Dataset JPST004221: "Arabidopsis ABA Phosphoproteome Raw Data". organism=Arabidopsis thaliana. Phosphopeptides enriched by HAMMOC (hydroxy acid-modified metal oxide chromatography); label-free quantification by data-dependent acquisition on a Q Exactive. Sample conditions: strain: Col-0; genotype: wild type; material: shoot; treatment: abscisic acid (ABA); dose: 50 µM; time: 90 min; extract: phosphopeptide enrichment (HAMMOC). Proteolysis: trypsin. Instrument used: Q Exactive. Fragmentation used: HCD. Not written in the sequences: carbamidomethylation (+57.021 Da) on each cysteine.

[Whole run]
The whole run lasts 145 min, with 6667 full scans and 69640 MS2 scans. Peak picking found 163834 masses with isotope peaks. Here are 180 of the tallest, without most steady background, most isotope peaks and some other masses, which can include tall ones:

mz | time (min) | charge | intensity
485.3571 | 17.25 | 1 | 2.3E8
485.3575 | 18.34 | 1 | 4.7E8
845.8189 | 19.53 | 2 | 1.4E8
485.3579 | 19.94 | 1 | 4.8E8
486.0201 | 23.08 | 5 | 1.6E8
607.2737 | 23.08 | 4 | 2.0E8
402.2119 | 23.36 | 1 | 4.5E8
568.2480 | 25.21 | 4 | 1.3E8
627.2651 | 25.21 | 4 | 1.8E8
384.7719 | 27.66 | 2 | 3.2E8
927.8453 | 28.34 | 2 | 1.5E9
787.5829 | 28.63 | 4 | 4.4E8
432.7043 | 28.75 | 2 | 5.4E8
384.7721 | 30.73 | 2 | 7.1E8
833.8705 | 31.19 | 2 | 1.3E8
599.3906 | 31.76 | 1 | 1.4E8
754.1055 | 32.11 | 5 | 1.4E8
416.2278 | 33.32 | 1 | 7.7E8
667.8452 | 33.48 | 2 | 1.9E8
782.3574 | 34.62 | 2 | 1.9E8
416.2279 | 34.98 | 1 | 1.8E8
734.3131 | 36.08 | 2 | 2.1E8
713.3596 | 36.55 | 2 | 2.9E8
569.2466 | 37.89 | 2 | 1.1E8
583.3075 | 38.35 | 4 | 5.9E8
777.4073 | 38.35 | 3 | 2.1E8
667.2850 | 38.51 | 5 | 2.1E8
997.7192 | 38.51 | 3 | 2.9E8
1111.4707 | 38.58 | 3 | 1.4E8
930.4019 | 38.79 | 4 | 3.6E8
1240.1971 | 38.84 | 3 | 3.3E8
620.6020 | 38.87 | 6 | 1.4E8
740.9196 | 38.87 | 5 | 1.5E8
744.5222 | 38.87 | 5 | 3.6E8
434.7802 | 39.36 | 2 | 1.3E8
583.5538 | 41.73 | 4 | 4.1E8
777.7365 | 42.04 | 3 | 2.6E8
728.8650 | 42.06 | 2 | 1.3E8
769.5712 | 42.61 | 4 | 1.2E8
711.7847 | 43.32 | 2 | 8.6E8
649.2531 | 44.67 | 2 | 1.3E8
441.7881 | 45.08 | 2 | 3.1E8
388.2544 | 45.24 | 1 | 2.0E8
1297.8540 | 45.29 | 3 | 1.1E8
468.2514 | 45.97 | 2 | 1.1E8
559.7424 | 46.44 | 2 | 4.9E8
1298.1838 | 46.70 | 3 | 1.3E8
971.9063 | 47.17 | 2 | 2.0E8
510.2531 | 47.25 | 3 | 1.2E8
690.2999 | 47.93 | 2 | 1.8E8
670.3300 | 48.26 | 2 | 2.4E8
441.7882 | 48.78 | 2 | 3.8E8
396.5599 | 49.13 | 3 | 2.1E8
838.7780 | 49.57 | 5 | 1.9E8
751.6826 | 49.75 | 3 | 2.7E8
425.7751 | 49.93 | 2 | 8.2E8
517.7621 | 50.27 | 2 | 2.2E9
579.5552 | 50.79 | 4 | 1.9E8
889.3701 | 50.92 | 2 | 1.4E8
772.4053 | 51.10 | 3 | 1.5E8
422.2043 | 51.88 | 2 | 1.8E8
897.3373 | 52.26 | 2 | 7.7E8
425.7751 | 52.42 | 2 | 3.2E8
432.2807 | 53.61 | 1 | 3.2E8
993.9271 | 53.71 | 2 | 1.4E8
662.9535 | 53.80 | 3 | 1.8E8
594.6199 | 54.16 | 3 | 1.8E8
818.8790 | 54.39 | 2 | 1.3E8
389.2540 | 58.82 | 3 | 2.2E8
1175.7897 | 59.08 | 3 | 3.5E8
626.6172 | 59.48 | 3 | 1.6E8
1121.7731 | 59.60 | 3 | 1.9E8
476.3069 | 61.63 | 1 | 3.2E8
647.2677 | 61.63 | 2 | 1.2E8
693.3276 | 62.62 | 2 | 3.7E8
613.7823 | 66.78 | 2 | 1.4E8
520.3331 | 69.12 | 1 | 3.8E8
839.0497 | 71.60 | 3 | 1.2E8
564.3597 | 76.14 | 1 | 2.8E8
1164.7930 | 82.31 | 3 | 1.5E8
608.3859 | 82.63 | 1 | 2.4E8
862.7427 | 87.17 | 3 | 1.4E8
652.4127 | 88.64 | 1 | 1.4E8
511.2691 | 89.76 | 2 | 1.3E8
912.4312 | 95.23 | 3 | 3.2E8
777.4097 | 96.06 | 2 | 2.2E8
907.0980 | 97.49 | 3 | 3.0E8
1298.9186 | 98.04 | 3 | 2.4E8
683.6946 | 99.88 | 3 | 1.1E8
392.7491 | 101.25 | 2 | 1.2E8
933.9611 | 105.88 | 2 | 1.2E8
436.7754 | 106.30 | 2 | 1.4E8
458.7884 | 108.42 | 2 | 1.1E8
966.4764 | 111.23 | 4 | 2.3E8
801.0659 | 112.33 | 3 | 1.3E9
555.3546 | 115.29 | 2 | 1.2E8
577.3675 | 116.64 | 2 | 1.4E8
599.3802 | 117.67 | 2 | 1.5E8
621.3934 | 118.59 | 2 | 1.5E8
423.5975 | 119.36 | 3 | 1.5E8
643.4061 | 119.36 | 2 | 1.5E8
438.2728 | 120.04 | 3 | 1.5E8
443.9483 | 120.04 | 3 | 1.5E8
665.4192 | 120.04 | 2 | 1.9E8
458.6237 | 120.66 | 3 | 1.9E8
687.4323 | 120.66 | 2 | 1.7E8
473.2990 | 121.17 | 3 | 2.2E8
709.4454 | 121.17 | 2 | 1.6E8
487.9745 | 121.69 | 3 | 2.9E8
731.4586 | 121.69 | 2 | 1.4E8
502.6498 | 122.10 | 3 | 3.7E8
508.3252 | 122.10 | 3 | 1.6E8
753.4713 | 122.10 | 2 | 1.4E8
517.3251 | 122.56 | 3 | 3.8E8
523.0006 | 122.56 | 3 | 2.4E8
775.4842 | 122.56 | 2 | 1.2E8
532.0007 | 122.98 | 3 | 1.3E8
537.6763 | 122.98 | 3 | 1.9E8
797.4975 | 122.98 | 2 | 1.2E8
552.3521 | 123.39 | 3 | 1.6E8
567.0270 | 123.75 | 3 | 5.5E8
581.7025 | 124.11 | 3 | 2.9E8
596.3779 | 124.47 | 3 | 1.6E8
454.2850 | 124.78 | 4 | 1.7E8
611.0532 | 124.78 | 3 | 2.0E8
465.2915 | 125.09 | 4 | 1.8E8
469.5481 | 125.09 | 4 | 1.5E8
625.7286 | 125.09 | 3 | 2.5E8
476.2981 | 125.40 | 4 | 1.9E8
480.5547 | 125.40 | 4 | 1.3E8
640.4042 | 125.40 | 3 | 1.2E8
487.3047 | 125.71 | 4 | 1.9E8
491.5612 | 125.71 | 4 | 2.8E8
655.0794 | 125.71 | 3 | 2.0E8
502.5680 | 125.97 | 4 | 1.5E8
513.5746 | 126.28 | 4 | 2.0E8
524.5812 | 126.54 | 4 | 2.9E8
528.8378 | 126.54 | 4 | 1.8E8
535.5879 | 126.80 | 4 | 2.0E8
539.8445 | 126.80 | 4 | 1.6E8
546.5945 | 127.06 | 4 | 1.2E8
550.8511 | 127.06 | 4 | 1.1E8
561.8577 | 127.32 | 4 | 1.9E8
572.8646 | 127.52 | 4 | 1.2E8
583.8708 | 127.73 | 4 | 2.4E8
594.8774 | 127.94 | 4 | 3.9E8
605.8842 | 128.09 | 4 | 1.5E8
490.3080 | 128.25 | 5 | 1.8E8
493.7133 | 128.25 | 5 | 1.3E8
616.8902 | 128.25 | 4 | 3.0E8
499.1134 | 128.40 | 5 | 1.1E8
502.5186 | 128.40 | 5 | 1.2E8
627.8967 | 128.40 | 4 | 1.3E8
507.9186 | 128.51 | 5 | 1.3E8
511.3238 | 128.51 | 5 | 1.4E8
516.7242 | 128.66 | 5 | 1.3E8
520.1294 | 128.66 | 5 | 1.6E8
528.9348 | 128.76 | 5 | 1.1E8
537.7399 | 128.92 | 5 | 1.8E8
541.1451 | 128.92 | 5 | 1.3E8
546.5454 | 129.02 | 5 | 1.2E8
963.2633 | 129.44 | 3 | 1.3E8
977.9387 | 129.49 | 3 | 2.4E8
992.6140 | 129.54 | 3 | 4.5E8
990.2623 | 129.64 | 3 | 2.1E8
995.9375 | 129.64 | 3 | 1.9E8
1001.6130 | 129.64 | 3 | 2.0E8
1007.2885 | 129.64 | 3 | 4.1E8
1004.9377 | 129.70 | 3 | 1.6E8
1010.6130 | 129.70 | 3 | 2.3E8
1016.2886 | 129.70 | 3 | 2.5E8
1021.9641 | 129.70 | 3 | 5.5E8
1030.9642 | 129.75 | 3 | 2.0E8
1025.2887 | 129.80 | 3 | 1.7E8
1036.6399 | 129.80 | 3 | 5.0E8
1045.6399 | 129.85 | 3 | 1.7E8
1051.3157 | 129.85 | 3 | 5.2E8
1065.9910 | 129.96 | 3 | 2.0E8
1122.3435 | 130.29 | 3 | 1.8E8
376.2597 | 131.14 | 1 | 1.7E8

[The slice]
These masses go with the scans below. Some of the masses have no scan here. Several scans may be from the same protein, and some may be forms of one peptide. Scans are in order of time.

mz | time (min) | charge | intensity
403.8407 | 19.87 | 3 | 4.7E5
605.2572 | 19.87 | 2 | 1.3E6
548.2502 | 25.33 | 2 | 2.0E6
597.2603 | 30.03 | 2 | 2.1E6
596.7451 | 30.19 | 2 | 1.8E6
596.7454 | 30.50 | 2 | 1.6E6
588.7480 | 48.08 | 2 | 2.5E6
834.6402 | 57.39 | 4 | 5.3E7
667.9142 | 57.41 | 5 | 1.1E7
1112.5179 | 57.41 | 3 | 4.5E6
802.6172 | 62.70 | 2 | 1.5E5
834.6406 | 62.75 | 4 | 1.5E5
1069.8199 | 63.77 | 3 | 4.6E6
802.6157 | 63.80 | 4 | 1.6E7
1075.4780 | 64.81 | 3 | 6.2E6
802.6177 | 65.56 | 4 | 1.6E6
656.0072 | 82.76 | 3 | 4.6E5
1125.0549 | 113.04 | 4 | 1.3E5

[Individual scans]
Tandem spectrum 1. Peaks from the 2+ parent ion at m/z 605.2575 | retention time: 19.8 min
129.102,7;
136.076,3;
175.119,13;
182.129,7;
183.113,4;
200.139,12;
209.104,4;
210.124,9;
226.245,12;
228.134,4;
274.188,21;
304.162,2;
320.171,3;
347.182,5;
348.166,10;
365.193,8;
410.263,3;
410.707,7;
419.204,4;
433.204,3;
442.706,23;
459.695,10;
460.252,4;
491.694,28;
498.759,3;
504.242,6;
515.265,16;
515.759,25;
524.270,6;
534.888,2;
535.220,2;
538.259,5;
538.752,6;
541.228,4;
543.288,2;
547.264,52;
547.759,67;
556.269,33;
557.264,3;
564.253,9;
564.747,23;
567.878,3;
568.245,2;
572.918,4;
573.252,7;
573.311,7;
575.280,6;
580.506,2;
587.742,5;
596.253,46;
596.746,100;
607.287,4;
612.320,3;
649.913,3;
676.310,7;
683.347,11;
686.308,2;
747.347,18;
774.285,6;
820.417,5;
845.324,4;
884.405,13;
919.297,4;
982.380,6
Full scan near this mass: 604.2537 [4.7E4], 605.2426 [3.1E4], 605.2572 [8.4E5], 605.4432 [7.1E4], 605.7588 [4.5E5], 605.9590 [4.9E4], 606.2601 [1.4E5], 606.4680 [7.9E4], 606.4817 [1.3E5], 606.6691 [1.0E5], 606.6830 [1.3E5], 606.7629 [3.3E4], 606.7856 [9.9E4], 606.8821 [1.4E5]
Top candidate: QVHAS[+79.9663]M[+15.9949]GEVR [near certain]
From: Serine/threonine-protein kinase SRK2B (SRK2B, Q9C958)
Peak identities: 175.119 y1, 200.139 a2, 209.104 internal HA, 210.124 b2-H2O, 228.134 b2, 274.188 y2, 347.182 b3-H2O, 348.166 b3-NH3, 365.193 b3, 419.204 b4-NH3, 442.706 y8-H3PO4²⁺, 459.695 y8-CH4SO²⁺, 460.252 y4, 491.694 y8²⁺, 541.228 y9²⁺, 543.288 y5-CH4SO, 556.269 precursor-H3PO4²⁺, 596.253 precursor-H2O²⁺, 596.746 precursor-NH3²⁺, 607.287 y5, 676.310 y6-H3PO4, 747.347 y7-H3PO4, 774.285 y6, 845.324 y7, 884.405 y8-H3PO4, 919.297 b8-NH3, 982.380 y8

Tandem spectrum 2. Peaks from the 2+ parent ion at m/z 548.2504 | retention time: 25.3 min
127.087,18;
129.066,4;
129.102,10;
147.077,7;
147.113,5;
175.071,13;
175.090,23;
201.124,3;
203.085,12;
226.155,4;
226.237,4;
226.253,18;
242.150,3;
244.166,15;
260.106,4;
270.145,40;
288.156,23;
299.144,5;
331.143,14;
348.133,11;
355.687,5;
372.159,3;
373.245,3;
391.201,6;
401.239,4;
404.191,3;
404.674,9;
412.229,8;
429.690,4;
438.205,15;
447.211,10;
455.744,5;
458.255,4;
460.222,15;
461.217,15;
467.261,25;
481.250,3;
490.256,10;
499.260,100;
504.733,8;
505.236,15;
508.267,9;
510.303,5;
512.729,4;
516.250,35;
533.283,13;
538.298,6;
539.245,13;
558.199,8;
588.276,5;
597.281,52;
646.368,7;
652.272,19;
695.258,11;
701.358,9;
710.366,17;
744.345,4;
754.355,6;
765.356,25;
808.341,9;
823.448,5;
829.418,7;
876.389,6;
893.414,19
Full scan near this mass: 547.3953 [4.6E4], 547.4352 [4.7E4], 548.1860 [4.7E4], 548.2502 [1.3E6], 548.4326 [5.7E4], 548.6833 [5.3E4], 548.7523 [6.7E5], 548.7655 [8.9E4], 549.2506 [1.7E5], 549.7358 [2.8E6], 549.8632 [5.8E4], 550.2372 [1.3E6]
Top candidate: SSLLHS[+79.9663]M[+15.9949]PK [near certain]
From: Serine/threonine-protein kinase SRK2B (SRK2B, Q9C958)
Peak identities: 129.102 y1-H2O, 147.077 a2, 147.113 y1, 175.071 b2, 201.124 internal SL, 226.155 y2-H2O, 244.166 y2, 270.145 b3-H2O, 288.156 b3, 299.144 y5-H3PO4²⁺, 348.133 y5²⁺, 355.687 y6-H3PO4²⁺, 373.245 a4, 391.201 y3, 401.239 b4, 404.674 y6²⁺, 412.229 y7-H3PO4²⁺, 455.744 y8-H3PO4²⁺, 460.222 y4-H3PO4, 461.217 y7²⁺, 499.260 precursor-H3PO4²⁺, 504.733 y8²⁺, 510.303 a5, 516.250 precursor-CH4SO²⁺, 538.298 b5, 539.245 precursor-H2O²⁺, 558.199 y4, 597.281 y5-H3PO4, 695.258 y5, 710.366 y6-H3PO4, 744.345 y6-CH4SO, 754.355 b7-H3PO4, 808.341 y6, 823.448 y7-H3PO4

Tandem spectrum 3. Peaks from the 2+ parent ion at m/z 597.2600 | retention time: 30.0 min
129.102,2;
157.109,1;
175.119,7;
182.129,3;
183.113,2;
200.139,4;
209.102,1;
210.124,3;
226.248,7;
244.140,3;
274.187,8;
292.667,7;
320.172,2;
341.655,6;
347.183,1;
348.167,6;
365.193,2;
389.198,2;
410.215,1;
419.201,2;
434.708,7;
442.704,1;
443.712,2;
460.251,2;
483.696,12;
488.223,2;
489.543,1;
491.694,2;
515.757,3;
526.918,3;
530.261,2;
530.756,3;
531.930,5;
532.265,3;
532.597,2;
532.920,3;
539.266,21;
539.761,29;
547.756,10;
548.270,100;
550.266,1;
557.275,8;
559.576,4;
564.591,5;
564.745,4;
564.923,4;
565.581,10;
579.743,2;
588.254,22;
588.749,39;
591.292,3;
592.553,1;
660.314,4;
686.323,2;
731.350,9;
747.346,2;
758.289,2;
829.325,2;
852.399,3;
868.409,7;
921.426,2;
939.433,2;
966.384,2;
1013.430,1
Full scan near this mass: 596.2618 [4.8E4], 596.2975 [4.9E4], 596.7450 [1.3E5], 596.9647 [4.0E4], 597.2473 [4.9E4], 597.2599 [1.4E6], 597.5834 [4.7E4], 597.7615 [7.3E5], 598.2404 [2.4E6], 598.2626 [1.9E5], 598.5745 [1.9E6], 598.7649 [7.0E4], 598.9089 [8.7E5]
Relative to scan 1, this peptide measures about 16.00 Da lighter. Shared peaks include that scan's b3, y1, y2 and y4. Shifted by that mass, divided by the ion's charge: scan 1's y5 to 591.292, y6 to 758.289, y7 to 829.325, y8 to 966.384, y8²⁺ to 483.696.
Top candidate: QVHAS[+79.9663]MGEVR [near certain]
From: Serine/threonine-protein kinase SRK2B (SRK2B, Q9C958)
Peak identities: 157.109 y1-H2O, 175.119 y1, 200.139 a2, 209.102 internal HA, 210.124 b2-H2O, 274.187 y2, 347.183 b3-H2O, 348.167 b3-NH3, 365.193 b3, 419.201 b4-NH3, 434.708 y8-H3PO4²⁺, 460.251 y4, 483.696 y8²⁺, 548.270 precursor-H3PO4²⁺, 588.254 precursor-H2O²⁺, 588.749 precursor-NH3²⁺, 591.292 y5, 660.314 y6-H3PO4, 731.350 y7-H3PO4, 758.289 y6, 829.325 y7, 868.409 y8-H3PO4, 921.426 b9-H3PO4, 966.384 y8

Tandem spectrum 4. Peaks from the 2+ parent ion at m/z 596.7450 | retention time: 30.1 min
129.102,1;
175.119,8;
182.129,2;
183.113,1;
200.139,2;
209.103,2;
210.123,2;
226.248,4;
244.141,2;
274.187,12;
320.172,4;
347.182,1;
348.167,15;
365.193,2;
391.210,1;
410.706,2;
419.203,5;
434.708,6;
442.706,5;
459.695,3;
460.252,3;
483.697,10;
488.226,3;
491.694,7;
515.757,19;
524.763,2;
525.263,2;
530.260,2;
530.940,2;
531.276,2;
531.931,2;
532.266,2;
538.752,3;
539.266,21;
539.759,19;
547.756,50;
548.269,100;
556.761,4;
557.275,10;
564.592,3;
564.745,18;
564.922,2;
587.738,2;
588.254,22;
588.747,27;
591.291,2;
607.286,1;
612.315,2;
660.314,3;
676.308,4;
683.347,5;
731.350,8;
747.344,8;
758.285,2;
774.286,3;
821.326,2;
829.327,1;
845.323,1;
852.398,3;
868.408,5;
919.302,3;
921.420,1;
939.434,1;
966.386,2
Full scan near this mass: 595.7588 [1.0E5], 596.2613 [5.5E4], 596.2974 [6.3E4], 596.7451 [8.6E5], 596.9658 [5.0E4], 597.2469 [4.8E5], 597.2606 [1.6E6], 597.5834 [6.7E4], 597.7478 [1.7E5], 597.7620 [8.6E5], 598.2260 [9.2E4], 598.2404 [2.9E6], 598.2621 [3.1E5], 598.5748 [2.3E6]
Against scan 1, this peptide measures about 17.03 Da lighter. The peaks in common include scan 1's y1, y2, y4, y5, y6, y7 and y8²⁺. Shifted by that mass: that scan's b3 to 348.167.
Top candidate: [-17.0265]-QVHAS[+79.9663]M[+15.9949]GEVR [near certain]
From: Serine/threonine-protein kinase SRK2B (SRK2B, Q9C958)
Peak identities: 175.119 y1, 183.113 a2, 274.187 y2, 320.172 a3, 348.167 b3, 391.210 a4, 419.203 b4, 442.706 y8-H3PO4²⁺, 459.695 y8-CH4SO²⁺, 460.252 y4, 488.226 b5-H3PO4, 491.694 y8²⁺, 547.756 precursor-H3PO4²⁺, 564.745 precursor-CH4SO²⁺, 587.738 precursor-H2O²⁺, 607.286 y5, 676.308 y6-H3PO4, 747.344 y7-H3PO4, 774.286 y6, 821.326 b8-H3PO4, 845.323 y7, 919.302 b8

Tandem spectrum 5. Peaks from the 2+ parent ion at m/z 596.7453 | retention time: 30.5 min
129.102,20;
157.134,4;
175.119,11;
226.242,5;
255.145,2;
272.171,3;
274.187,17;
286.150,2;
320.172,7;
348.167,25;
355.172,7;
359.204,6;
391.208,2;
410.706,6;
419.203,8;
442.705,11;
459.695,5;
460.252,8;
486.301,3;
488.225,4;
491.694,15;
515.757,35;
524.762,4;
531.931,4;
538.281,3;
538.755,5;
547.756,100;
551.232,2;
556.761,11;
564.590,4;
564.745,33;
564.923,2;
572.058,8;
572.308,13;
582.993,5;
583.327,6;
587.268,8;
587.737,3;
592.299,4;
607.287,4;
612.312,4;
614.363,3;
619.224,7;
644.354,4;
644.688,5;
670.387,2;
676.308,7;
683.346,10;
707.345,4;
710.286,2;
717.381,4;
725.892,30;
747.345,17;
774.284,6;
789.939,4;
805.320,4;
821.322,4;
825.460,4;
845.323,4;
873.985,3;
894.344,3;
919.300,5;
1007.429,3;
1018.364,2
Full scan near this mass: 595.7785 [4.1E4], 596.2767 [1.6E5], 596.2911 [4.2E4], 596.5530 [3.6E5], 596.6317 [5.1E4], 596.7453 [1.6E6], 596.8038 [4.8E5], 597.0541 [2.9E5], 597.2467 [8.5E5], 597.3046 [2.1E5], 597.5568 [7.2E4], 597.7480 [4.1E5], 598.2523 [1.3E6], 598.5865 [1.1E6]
Same precursor as scan 4 and at about the same time. Recurring here: that scan's b8, y1, y2, y4, y5, y6, y7 and y8²⁺.
Top candidate: [-17.0265]-QVHAS[+79.9663]M[+15.9949]GEVR [near certain]
From: Serine/threonine-protein kinase SRK2B (SRK2B, Q9C958)
Peak identities: 175.119 y1, 274.187 y2, 320.172 a3, 348.167 b3, 391.208 a4, 419.203 b4, 442.705 y8-H3PO4²⁺, 459.695 y8-CH4SO²⁺, 460.252 y4, 488.225 b5-H3PO4, 491.694 y8²⁺, 547.756 precursor-H3PO4²⁺, 564.745 precursor-CH4SO²⁺, 587.737 precursor-H2O²⁺, 607.287 y5, 676.308 y6-H3PO4, 710.286 y6-CH4SO, 747.345 y7-H3PO4, 774.284 y6, 821.322 b8-H3PO4, 845.323 y7, 919.300 b8, 1018.364 b9

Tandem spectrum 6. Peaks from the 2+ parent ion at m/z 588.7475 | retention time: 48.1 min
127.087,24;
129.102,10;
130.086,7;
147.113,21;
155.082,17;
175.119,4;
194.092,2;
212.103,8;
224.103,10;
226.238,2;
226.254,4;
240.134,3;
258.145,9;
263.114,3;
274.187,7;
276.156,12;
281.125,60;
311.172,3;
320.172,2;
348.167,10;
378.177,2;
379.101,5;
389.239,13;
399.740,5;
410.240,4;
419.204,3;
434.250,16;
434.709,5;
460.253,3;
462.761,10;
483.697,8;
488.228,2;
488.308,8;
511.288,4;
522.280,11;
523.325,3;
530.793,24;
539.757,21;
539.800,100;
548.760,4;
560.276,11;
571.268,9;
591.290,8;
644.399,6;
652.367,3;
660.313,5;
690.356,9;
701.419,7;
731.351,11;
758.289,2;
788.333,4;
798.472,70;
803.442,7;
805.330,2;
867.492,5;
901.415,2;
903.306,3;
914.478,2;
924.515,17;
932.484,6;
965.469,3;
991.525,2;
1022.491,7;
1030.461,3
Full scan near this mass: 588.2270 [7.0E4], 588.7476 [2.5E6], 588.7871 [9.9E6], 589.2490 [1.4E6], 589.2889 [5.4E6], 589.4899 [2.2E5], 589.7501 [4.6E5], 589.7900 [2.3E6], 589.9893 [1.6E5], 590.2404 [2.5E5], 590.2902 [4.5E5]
Against scan 4, the neutral mass is about 16.00 Da lighter. The peaks in common include that scan's b3, b4, y1, y2 and y4. Moved by the same mass, divided by the ion's charge: that scan's b8 to 903.306, y5 to 591.290, y6 to 758.289, y8²⁺ to 483.697.
Top candidate: [-17.0265]-QVHAS[+79.9663]MGEVR [very likely]
From: Serine/threonine-protein kinase SRK2B (SRK2B, Q9C958)
Peak identities: 175.119 y1, 274.187 y2, 320.172 a3, 348.167 b3, 419.204 b4, 434.709 y8-H3PO4²⁺, 460.253 y4, 483.697 y8²⁺, 488.228 b5-H3PO4, 539.757 precursor-H3PO4²⁺, 591.290 y5, 660.313 y6-H3PO4, 731.351 y7-H3PO4, 758.289 y6, 805.330 b8-H3PO4, 903.306 b8

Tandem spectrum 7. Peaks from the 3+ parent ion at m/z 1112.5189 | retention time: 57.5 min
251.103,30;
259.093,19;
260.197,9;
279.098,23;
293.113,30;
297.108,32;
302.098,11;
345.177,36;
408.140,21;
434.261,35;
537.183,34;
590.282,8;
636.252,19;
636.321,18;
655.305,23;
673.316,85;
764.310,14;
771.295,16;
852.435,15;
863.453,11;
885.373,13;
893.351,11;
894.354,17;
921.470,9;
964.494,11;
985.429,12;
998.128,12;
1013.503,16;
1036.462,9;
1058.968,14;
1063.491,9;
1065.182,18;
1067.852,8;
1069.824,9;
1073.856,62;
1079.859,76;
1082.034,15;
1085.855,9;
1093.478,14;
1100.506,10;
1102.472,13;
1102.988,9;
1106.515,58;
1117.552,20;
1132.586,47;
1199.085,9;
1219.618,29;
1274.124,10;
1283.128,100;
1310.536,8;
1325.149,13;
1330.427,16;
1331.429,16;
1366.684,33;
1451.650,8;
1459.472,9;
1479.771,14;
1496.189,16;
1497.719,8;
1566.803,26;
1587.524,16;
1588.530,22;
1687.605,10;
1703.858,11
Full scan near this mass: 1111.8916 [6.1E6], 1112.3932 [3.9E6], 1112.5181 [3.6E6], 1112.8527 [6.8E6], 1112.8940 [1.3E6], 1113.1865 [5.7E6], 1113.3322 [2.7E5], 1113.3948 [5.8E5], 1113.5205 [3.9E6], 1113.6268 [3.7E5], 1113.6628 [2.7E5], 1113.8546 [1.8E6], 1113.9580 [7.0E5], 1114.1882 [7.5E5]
Top candidate: KTDGSTT[+79.9663]PAYAHGQHHSIFSPATGAVSDSSLK [very likely]; alternatively KTDGS[+79.9663]TTPAYAHGQHHSIFSPATGAVSDSSLK [long shot]
Positional isomers that this scan does not fully resolve.
From: Phosphoenolpyruvate carboxykinase (ATP) 1 (PCK1, Q9T074)
Peak identities for the first candidate: 260.197 y2, 345.177 b3, 434.261 y4, 590.282 b6, 636.321 y6, 673.316 b7-H3PO4, 771.295 b7, 852.435 y17²⁺, 863.453 y9, 885.373 b16²⁺, 964.494 y10, 985.429 b18²⁺, 1013.503 y20²⁺, 1058.968 b19²⁺, 1069.824 y31³⁺, 1079.859 precursor-H3PO4³⁺, 1082.034 y21²⁺, 1093.478 b20-H2O²⁺, 1106.515 precursor-H2O³⁺, 1117.552 y22²⁺, 1132.586 y12, 1199.085 y23²⁺, 1219.618 y13, 1274.124 y25-H2O²⁺, 1283.128 y25²⁺, 1310.536 b12, 1366.684 y14, 1451.650 b28²⁺, 1479.771 y15, 1496.189 y29²⁺, 1566.803 y16, 1703.858 y17
Likely interfering peptide: DYEEVGAEGGDDEEDEGEDY, charge 2, m/z 1111.39; its peaks: 279.098 b2, 297.108 y2, 408.140 b3, 537.183 b4, 636.252 b5, 764.310 b7, 893.351 b8

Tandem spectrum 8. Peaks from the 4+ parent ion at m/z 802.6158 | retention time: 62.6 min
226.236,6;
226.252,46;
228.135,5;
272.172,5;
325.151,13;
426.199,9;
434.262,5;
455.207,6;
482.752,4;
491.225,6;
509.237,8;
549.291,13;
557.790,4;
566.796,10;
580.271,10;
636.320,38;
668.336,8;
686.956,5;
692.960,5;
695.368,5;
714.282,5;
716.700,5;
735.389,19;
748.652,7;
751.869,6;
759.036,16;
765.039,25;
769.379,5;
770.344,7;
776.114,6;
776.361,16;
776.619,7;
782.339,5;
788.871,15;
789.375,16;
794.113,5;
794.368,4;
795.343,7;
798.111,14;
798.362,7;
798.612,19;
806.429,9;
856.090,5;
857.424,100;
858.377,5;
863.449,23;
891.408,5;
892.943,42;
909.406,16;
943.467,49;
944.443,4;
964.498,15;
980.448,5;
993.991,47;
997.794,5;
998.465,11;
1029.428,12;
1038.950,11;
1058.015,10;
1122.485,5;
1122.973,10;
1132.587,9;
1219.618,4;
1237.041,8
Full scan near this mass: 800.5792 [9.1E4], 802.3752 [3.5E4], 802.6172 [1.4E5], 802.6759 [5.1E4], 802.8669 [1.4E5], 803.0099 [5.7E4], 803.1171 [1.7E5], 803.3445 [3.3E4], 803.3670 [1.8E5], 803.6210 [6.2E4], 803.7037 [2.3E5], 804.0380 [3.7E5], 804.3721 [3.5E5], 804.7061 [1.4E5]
Top candidate: TDGSTT[+79.9663]PAYAHGQHHSIFSPATGAVSDSSLK [long shot]; alternatively TDGS[+79.9663]TTPAYAHGQHHSIFSPATGAVSDSSLK [long shot]; alternatively TDGSTTPAYAHGQHHS[+79.9663]IFSPATGAVSDSSLK [long shot]; alternatively T[+79.9663]DGSTTPAYAHGQHHSIFSPATGAVSDSSLK [long shot]
Positional isomers that this scan does not fully resolve.
From: Phosphoenolpyruvate carboxykinase (ATP) 1 (PCK1, Q9T074), if the peptide is right
Peak identities for the first candidate: 228.135 internal GAV, 434.262 y4, 482.752 y10²⁺, 549.291 y5, 557.790 y12-H2O²⁺, 566.796 y12²⁺, 636.320 y6, 735.389 y7, 748.652 b21³⁺, 782.339 b22³⁺, 798.111 precursor-H2O⁴⁺, 798.362 precursor-NH3⁴⁺, 798.612 precursor-NH3⁴⁺ 13C, 806.429 y8, 863.449 y9, 964.498 y10, 997.794 y29³⁺, 1029.428 b19-H2O²⁺, 1122.485 b21²⁺, 1132.587 y12, 1219.618 y13, 1237.041 b24²⁺

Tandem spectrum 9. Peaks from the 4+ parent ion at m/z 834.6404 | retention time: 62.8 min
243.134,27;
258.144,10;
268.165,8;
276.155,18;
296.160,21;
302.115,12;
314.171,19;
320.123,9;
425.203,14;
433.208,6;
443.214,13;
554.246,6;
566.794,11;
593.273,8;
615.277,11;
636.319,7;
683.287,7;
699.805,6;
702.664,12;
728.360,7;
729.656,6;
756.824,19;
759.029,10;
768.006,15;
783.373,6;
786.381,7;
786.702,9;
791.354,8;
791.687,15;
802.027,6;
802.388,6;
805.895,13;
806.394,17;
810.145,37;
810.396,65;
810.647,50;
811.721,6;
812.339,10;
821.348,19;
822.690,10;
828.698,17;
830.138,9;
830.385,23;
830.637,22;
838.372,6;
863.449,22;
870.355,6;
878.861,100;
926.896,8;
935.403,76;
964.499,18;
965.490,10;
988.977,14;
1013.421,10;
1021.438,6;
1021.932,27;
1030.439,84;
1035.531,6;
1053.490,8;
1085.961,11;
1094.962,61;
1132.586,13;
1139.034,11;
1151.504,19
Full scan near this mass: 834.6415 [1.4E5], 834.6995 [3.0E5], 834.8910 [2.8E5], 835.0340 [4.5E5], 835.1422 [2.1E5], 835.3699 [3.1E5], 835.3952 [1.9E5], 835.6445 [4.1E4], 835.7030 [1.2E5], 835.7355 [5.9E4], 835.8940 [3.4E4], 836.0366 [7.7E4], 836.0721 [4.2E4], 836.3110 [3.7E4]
Top candidate: KTDGSTT[+79.9663]PAYAHGQHHSIFSPATGAVSDSSLK [long shot]; alternatively KTDGS[+79.9663]TTPAYAHGQHHSIFSPATGAVSDSSLK [long shot]; alternatively KTDGSTTPAYAHGQHHSIFS[+79.9663]PATGAVSDSSLK [long shot]; alternatively KT[+79.9663]DGSTTPAYAHGQHHSIFSPATGAVSDSSLK [long shot]
Positional isomers that this scan does not fully resolve.
From: Phosphoenolpyruvate carboxykinase (ATP) 1 (PCK1, Q9T074), if the peptide is right
Peak identities for the first candidate: 566.794 y12²⁺, 636.319 y6, 791.354 b22³⁺, 791.687 b22³⁺ 13C, 810.145 precursor-H3PO4⁴⁺, 810.396 precursor-H3PO4⁴⁺ 13C, 810.647 precursor-H3PO4⁴⁺ 13C2, 830.138 precursor-H2O⁴⁺, 830.385 precursor-NH3⁴⁺, 830.637 precursor-NH3⁴⁺ 13C, 863.449 y9, 964.499 y10, 1035.531 y11, 1053.490 b20-H3PO4²⁺, 1132.586 y12

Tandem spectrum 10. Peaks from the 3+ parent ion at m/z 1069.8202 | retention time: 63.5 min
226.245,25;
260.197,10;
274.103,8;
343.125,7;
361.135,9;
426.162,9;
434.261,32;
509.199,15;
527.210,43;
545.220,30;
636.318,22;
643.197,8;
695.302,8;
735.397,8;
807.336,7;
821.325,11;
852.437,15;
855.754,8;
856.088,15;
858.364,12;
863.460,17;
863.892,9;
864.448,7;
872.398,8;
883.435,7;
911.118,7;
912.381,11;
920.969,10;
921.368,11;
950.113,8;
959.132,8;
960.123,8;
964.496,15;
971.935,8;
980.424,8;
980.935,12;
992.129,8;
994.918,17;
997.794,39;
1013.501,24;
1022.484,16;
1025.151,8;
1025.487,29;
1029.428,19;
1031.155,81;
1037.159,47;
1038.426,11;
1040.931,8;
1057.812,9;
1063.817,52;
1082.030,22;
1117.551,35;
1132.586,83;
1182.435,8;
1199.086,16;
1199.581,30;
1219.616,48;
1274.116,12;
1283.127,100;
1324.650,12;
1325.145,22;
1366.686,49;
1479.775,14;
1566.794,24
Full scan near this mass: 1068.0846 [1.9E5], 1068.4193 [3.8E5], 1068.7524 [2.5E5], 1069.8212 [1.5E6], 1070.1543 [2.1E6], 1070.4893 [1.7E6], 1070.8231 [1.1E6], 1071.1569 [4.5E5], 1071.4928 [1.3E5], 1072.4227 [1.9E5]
Relative to scan 7, the neutral mass is about 128.10 Da lighter. Shared peaks include scan 7's y15, y16, y17²⁺, y20²⁺, y21²⁺, y22²⁺, y23²⁺ and y25²⁺. Shifted by that mass, divided by the ion's charge: scan 7's b7 to 643.197 (b6 here), b12 to 1182.435 (b11 here), b16²⁺ to 821.325 (b15²⁺ here), b19²⁺ to 994.918 (b18²⁺ here).
Top candidate: TDGSTT[+79.9663]PAYAHGQHHSIFSPATGAVSDSSLK [very likely]; alternatively TDGST[+79.9663]TPAYAHGQHHSIFSPATGAVSDSSLK [long shot]
Positional isomers that this scan does not fully resolve.
From: Phosphoenolpyruvate carboxykinase (ATP) 1 (PCK1, Q9T074)
Peak identities for the first candidate: 260.197 y2, 274.103 b3, 343.125 b4-H2O, 361.135 b4, 434.261 y4, 545.220 b6-H3PO4, 636.318 y6, 643.197 b6, 735.397 y7, 821.325 b15²⁺, 852.437 y17²⁺, 872.398 b17-H3PO4²⁺, 912.381 b17-H2O²⁺, 920.969 y18²⁺, 964.496 y10, 994.918 b18²⁺, 997.794 y29³⁺, 1013.501 y20²⁺, 1029.428 b19-H2O²⁺, 1037.159 precursor-H3PO4³⁺, 1038.426 b19²⁺, 1063.817 precursor-H2O³⁺, 1082.030 y21²⁺, 1117.551 y22²⁺, 1132.586 y12, 1182.435 b11, 1199.086 y23²⁺, 1199.581 y23²⁺ 13C, 1219.616 y13, 1274.116 y25-H2O²⁺, 1283.127 y25²⁺, 1324.650 y26-H3PO4²⁺, 1325.145 y26-H3PO4²⁺ 13C, 1366.686 y14, 1479.775 y15, 1566.794 y16

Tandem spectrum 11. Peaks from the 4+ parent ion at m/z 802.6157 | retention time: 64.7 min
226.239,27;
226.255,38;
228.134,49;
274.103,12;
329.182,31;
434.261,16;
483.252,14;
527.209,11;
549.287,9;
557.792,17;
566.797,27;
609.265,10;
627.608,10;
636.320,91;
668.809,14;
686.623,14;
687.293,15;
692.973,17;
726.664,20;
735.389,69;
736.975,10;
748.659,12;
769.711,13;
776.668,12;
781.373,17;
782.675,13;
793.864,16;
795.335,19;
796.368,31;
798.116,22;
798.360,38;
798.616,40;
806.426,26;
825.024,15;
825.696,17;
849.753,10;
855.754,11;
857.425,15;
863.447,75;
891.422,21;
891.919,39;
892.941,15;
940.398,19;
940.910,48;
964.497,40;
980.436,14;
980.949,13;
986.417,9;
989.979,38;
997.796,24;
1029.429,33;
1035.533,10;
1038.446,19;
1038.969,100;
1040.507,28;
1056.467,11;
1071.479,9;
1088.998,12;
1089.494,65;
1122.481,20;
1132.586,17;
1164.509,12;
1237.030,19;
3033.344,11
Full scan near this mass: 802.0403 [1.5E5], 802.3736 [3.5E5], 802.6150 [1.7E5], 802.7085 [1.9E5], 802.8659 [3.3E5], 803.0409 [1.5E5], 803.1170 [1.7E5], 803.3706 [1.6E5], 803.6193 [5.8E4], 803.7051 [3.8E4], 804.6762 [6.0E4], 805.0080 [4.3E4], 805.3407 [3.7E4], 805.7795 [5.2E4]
Top candidate: TDGSTT[+79.9663]PAYAHGQHHSIFSPATGAVSDSSLK [long shot]; alternatively TDGSTTPAYAHGQHHSIFS[+79.9663]PATGAVSDSSLK [long shot]; alternatively TDGS[+79.9663]TTPAYAHGQHHSIFSPATGAVSDSSLK [long shot]; alternatively TDGSTTPAY[+79.9663]AHGQHHSIFSPATGAVSDSSLK [long shot]
Positional isomers that this scan does not fully resolve.
From: Phosphoenolpyruvate carboxykinase (ATP) 1 (PCK1, Q9T074), if the peptide is right
Peak identities for the first candidate: 228.134 internal GAV, 274.103 b3, 329.182 internal TGAV, 434.261 y4, 549.287 y5, 557.792 y12-H2O²⁺, 566.797 y12²⁺, 636.320 y6, 735.389 y7, 748.659 b21³⁺, 798.116 precursor-H2O⁴⁺, 798.360 precursor-NH3⁴⁺, 798.616 precursor-NH3⁴⁺ 13C, 806.426 y8, 825.024 b24³⁺, 855.754 y25³⁺, 863.447 y9, 964.497 y10, 997.796 y29³⁺, 1029.429 b19-H2O²⁺, 1035.533 y11, 1122.481 b21²⁺, 1132.586 y12, 1237.030 b24²⁺

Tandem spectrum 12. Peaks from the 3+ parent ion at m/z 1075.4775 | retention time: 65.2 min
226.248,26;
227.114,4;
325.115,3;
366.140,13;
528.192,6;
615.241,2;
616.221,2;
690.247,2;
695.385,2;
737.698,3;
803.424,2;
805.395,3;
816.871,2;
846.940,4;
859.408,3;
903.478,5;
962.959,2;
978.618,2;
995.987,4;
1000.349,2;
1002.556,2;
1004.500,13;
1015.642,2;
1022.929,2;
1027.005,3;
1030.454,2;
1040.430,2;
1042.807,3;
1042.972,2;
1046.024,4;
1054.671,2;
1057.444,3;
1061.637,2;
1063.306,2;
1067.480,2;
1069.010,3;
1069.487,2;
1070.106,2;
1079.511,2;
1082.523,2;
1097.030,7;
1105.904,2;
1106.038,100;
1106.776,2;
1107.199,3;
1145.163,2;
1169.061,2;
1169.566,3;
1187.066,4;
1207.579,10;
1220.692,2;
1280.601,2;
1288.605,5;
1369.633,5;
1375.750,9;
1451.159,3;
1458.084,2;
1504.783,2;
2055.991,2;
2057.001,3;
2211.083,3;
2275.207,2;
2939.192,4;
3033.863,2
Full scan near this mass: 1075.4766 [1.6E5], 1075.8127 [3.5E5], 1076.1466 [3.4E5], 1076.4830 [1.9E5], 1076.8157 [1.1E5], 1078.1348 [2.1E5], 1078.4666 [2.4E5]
Top candidate: none found

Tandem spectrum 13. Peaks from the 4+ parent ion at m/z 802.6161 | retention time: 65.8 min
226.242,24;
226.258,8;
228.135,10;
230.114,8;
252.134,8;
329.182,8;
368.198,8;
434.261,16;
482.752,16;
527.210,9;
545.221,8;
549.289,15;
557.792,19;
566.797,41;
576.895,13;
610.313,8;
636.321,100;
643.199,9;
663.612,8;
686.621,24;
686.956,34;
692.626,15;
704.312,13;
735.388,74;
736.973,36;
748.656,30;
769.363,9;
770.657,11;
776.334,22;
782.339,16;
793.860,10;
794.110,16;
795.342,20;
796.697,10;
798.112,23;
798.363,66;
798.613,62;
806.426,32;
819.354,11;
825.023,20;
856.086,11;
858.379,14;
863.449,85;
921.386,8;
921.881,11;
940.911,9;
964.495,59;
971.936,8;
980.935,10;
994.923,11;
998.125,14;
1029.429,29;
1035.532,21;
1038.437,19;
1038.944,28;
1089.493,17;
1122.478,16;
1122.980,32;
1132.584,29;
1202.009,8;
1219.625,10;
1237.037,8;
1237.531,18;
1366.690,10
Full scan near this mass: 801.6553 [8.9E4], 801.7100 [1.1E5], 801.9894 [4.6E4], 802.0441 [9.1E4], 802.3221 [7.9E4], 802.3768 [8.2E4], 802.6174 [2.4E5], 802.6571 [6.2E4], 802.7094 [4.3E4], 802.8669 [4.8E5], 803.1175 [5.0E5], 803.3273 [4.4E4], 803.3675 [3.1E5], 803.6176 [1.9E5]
Top candidate: TDGSTT[+79.9663]PAYAHGQHHSIFSPATGAVSDSSLK [long shot]; alternatively TDGS[+79.9663]TTPAYAHGQHHSIFSPATGAVSDSSLK [long shot]; alternatively TDGST[+79.9663]TPAYAHGQHHSIFSPATGAVSDSSLK [long shot]; alternatively T[+79.9663]DGSTTPAYAHGQHHSIFSPATGAVSDSSLK [long shot]
Positional isomers that this scan does not fully resolve.
From: Phosphoenolpyruvate carboxykinase (ATP) 1 (PCK1, Q9T074)
Peak identities for the first candidate: 228.135 internal GAV, 230.114 internal ATG, 329.182 internal TGAV, 368.198 y7²⁺, 434.261 y4, 482.752 y10²⁺, 545.221 b6-H3PO4, 549.289 y5, 557.792 y12-H2O²⁺, 566.797 y12²⁺, 576.895 b16³⁺, 610.313 y13²⁺, 636.321 y6, 643.199 b6, 663.612 b18³⁺, 692.626 b19³⁺, 735.388 y7, 748.656 b21³⁺, 782.339 b22³⁺, 798.112 precursor-H2O⁴⁺, 798.363 precursor-NH3⁴⁺, 798.613 precursor-NH3⁴⁺ 13C, 806.426 y8, 825.023 b24³⁺, 863.449 y9, 921.386 b17²⁺, 921.881 b17²⁺ 13C, 964.495 y10, 994.923 b18²⁺, 1029.429 b19-H2O²⁺, 1035.532 y11, 1038.437 b19²⁺, 1038.944 b19²⁺ 13C, 1122.478 b21²⁺, 1122.980 b21²⁺ 13C, 1132.584 y12, 1219.625 y13, 1237.037 b24²⁺, 1237.531 b24²⁺ 13C, 1366.690 y14

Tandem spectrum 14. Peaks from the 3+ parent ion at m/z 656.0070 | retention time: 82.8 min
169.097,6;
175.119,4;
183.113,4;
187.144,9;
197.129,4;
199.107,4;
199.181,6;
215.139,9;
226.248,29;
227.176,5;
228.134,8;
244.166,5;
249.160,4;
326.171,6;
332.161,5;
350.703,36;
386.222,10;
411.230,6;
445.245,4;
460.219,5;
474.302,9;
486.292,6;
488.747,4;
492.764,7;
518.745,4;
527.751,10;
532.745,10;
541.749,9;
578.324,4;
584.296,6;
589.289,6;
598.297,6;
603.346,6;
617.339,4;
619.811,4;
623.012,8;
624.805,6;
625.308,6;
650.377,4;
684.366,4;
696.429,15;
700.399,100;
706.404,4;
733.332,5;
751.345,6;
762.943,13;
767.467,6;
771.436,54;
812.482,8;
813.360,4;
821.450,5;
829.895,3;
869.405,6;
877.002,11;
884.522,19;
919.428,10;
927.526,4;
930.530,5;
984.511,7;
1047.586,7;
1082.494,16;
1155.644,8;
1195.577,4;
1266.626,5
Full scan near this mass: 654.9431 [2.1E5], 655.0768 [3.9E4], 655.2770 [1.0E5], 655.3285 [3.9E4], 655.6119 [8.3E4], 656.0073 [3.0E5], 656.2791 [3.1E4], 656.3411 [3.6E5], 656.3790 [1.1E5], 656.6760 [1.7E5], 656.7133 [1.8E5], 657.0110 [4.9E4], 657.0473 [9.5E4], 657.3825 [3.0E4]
Top candidate: PKS[+79.9663]TVGTPAYIAPEVLSR [long shot]; alternatively PKSTVGT[+79.9663]PAYIAPEVLSR [long shot]; alternatively PKST[+79.9663]VGTPAYIAPEVLSR [long shot]
Positional isomers that this scan does not fully resolve.
From: Serine/threonine-protein kinase SRK2B (SRK2B, Q9C958) (or a close relative)
Peak identities for the first candidate: 169.097 internal PA, 175.119 y1, 199.107 internal TP, 326.171 internal PEV, 332.161 internal PAY, 350.703 y6²⁺, 386.222 y7²⁺, 411.230 b9-H3PO4²⁺, 445.245 internal PAYI, 460.219 b9²⁺, 474.302 y4, 492.764 b10-H3PO4²⁺, 532.745 b10-H2O²⁺, 541.749 b10²⁺, 589.289 b11-H2O²⁺, 598.297 b11²⁺, 603.346 y5, 624.805 b12-H2O²⁺, 625.308 b12-H2O²⁺ 13C, 700.399 y6, 733.332 b7-H2O, 751.345 b7, 771.436 y7, 821.450 b9-H3PO4, 884.522 y8, 919.428 b9, 984.511 b10-H3PO4, 1047.586 y9, 1082.494 b10, 1195.577 b11

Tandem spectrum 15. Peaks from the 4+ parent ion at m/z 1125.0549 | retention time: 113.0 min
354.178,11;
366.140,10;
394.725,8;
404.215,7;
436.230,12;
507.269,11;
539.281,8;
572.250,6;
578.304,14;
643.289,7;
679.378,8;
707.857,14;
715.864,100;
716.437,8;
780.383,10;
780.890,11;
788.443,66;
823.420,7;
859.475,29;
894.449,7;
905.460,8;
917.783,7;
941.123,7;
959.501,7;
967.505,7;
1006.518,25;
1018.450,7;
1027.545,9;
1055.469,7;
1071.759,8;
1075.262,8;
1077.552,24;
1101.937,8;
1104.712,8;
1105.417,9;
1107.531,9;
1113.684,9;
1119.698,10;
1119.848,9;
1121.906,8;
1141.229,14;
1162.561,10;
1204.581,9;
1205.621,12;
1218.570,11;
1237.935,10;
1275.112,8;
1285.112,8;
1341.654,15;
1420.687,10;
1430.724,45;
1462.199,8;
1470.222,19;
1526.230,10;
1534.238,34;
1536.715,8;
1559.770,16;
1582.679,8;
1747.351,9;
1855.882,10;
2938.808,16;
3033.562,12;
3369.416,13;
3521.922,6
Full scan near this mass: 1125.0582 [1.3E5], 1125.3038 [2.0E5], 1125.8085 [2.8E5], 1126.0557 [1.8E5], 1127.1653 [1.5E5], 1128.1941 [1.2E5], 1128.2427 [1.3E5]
Top candidate: none found

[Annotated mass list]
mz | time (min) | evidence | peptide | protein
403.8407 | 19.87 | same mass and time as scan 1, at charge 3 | QVHAS[+79.9663]M[+15.9949]GEVR | SRK2B
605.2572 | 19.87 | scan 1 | QVHAS[+79.9663]M[+15.9949]GEVR | SRK2B
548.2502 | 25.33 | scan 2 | SSLLHS[+79.9663]M[+15.9949]PK | SRK2B
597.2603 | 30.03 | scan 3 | QVHAS[+79.9663]MGEVR | SRK2B
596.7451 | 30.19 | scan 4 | [-17.0265]-QVHAS[+79.9663]M[+15.9949]GEVR | SRK2B
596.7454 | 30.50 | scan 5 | [-17.0265]-QVHAS[+79.9663]M[+15.9949]GEVR | SRK2B
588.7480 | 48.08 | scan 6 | [-17.0265]-QVHAS[+79.9663]MGEVR | SRK2B
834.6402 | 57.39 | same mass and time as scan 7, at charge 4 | KTDGSTT[+79.9663]PAYAHGQHHSIFSPATGAVSDSSLK (site uncertain) | PCK1
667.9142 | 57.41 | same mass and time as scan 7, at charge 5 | KTDGSTT[+79.9663]PAYAHGQHHSIFSPATGAVSDSSLK (site uncertain) | PCK1
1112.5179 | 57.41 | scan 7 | KTDGSTT[+79.9663]PAYAHGQHHSIFSPATGAVSDSSLK (site uncertain) | PCK1
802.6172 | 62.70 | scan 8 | TDGSTT[+79.9663]PAYAHGQHHSIFSPATGAVSDSSLK (only a guess) | PCK1, if the peptide is right
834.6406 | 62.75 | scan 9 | KTDGSTT[+79.9663]PAYAHGQHHSIFSPATGAVSDSSLK (only a guess) | PCK1, if the peptide is right
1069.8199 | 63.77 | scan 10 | TDGSTT[+79.9663]PAYAHGQHHSIFSPATGAVSDSSLK (site uncertain) | PCK1
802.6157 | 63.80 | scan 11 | TDGSTT[+79.9663]PAYAHGQHHSIFSPATGAVSDSSLK (only a guess) | PCK1, if the peptide is right
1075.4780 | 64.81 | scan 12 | unknown | -
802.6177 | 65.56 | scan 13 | TDGSTT[+79.9663]PAYAHGQHHSIFSPATGAVSDSSLK (site uncertain) | PCK1
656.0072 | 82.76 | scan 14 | PKS[+79.9663]TVGTPAYIAPEVLSR (site uncertain) | SRK2B (or a close relative)
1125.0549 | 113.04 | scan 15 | unknown | -

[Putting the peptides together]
- Scans 1, 2, 3, 4, 5, 6 and 14: 3 peptides of Serine/threonine-protein kinase SRK2B (SRK2B, Q9C958). These scans cover residues 149-173 and 350-359 of its 361 residues. 1 of the peptides could also come from a close relative.
- Scans 7, 10 and 13: 2 peptides of Phosphoenolpyruvate carboxykinase (ATP) 1 (PCK1, Q9T074). These scans cover residues 116-147 of its 671 residues. Scans 8, 9 and 11 may belong here too.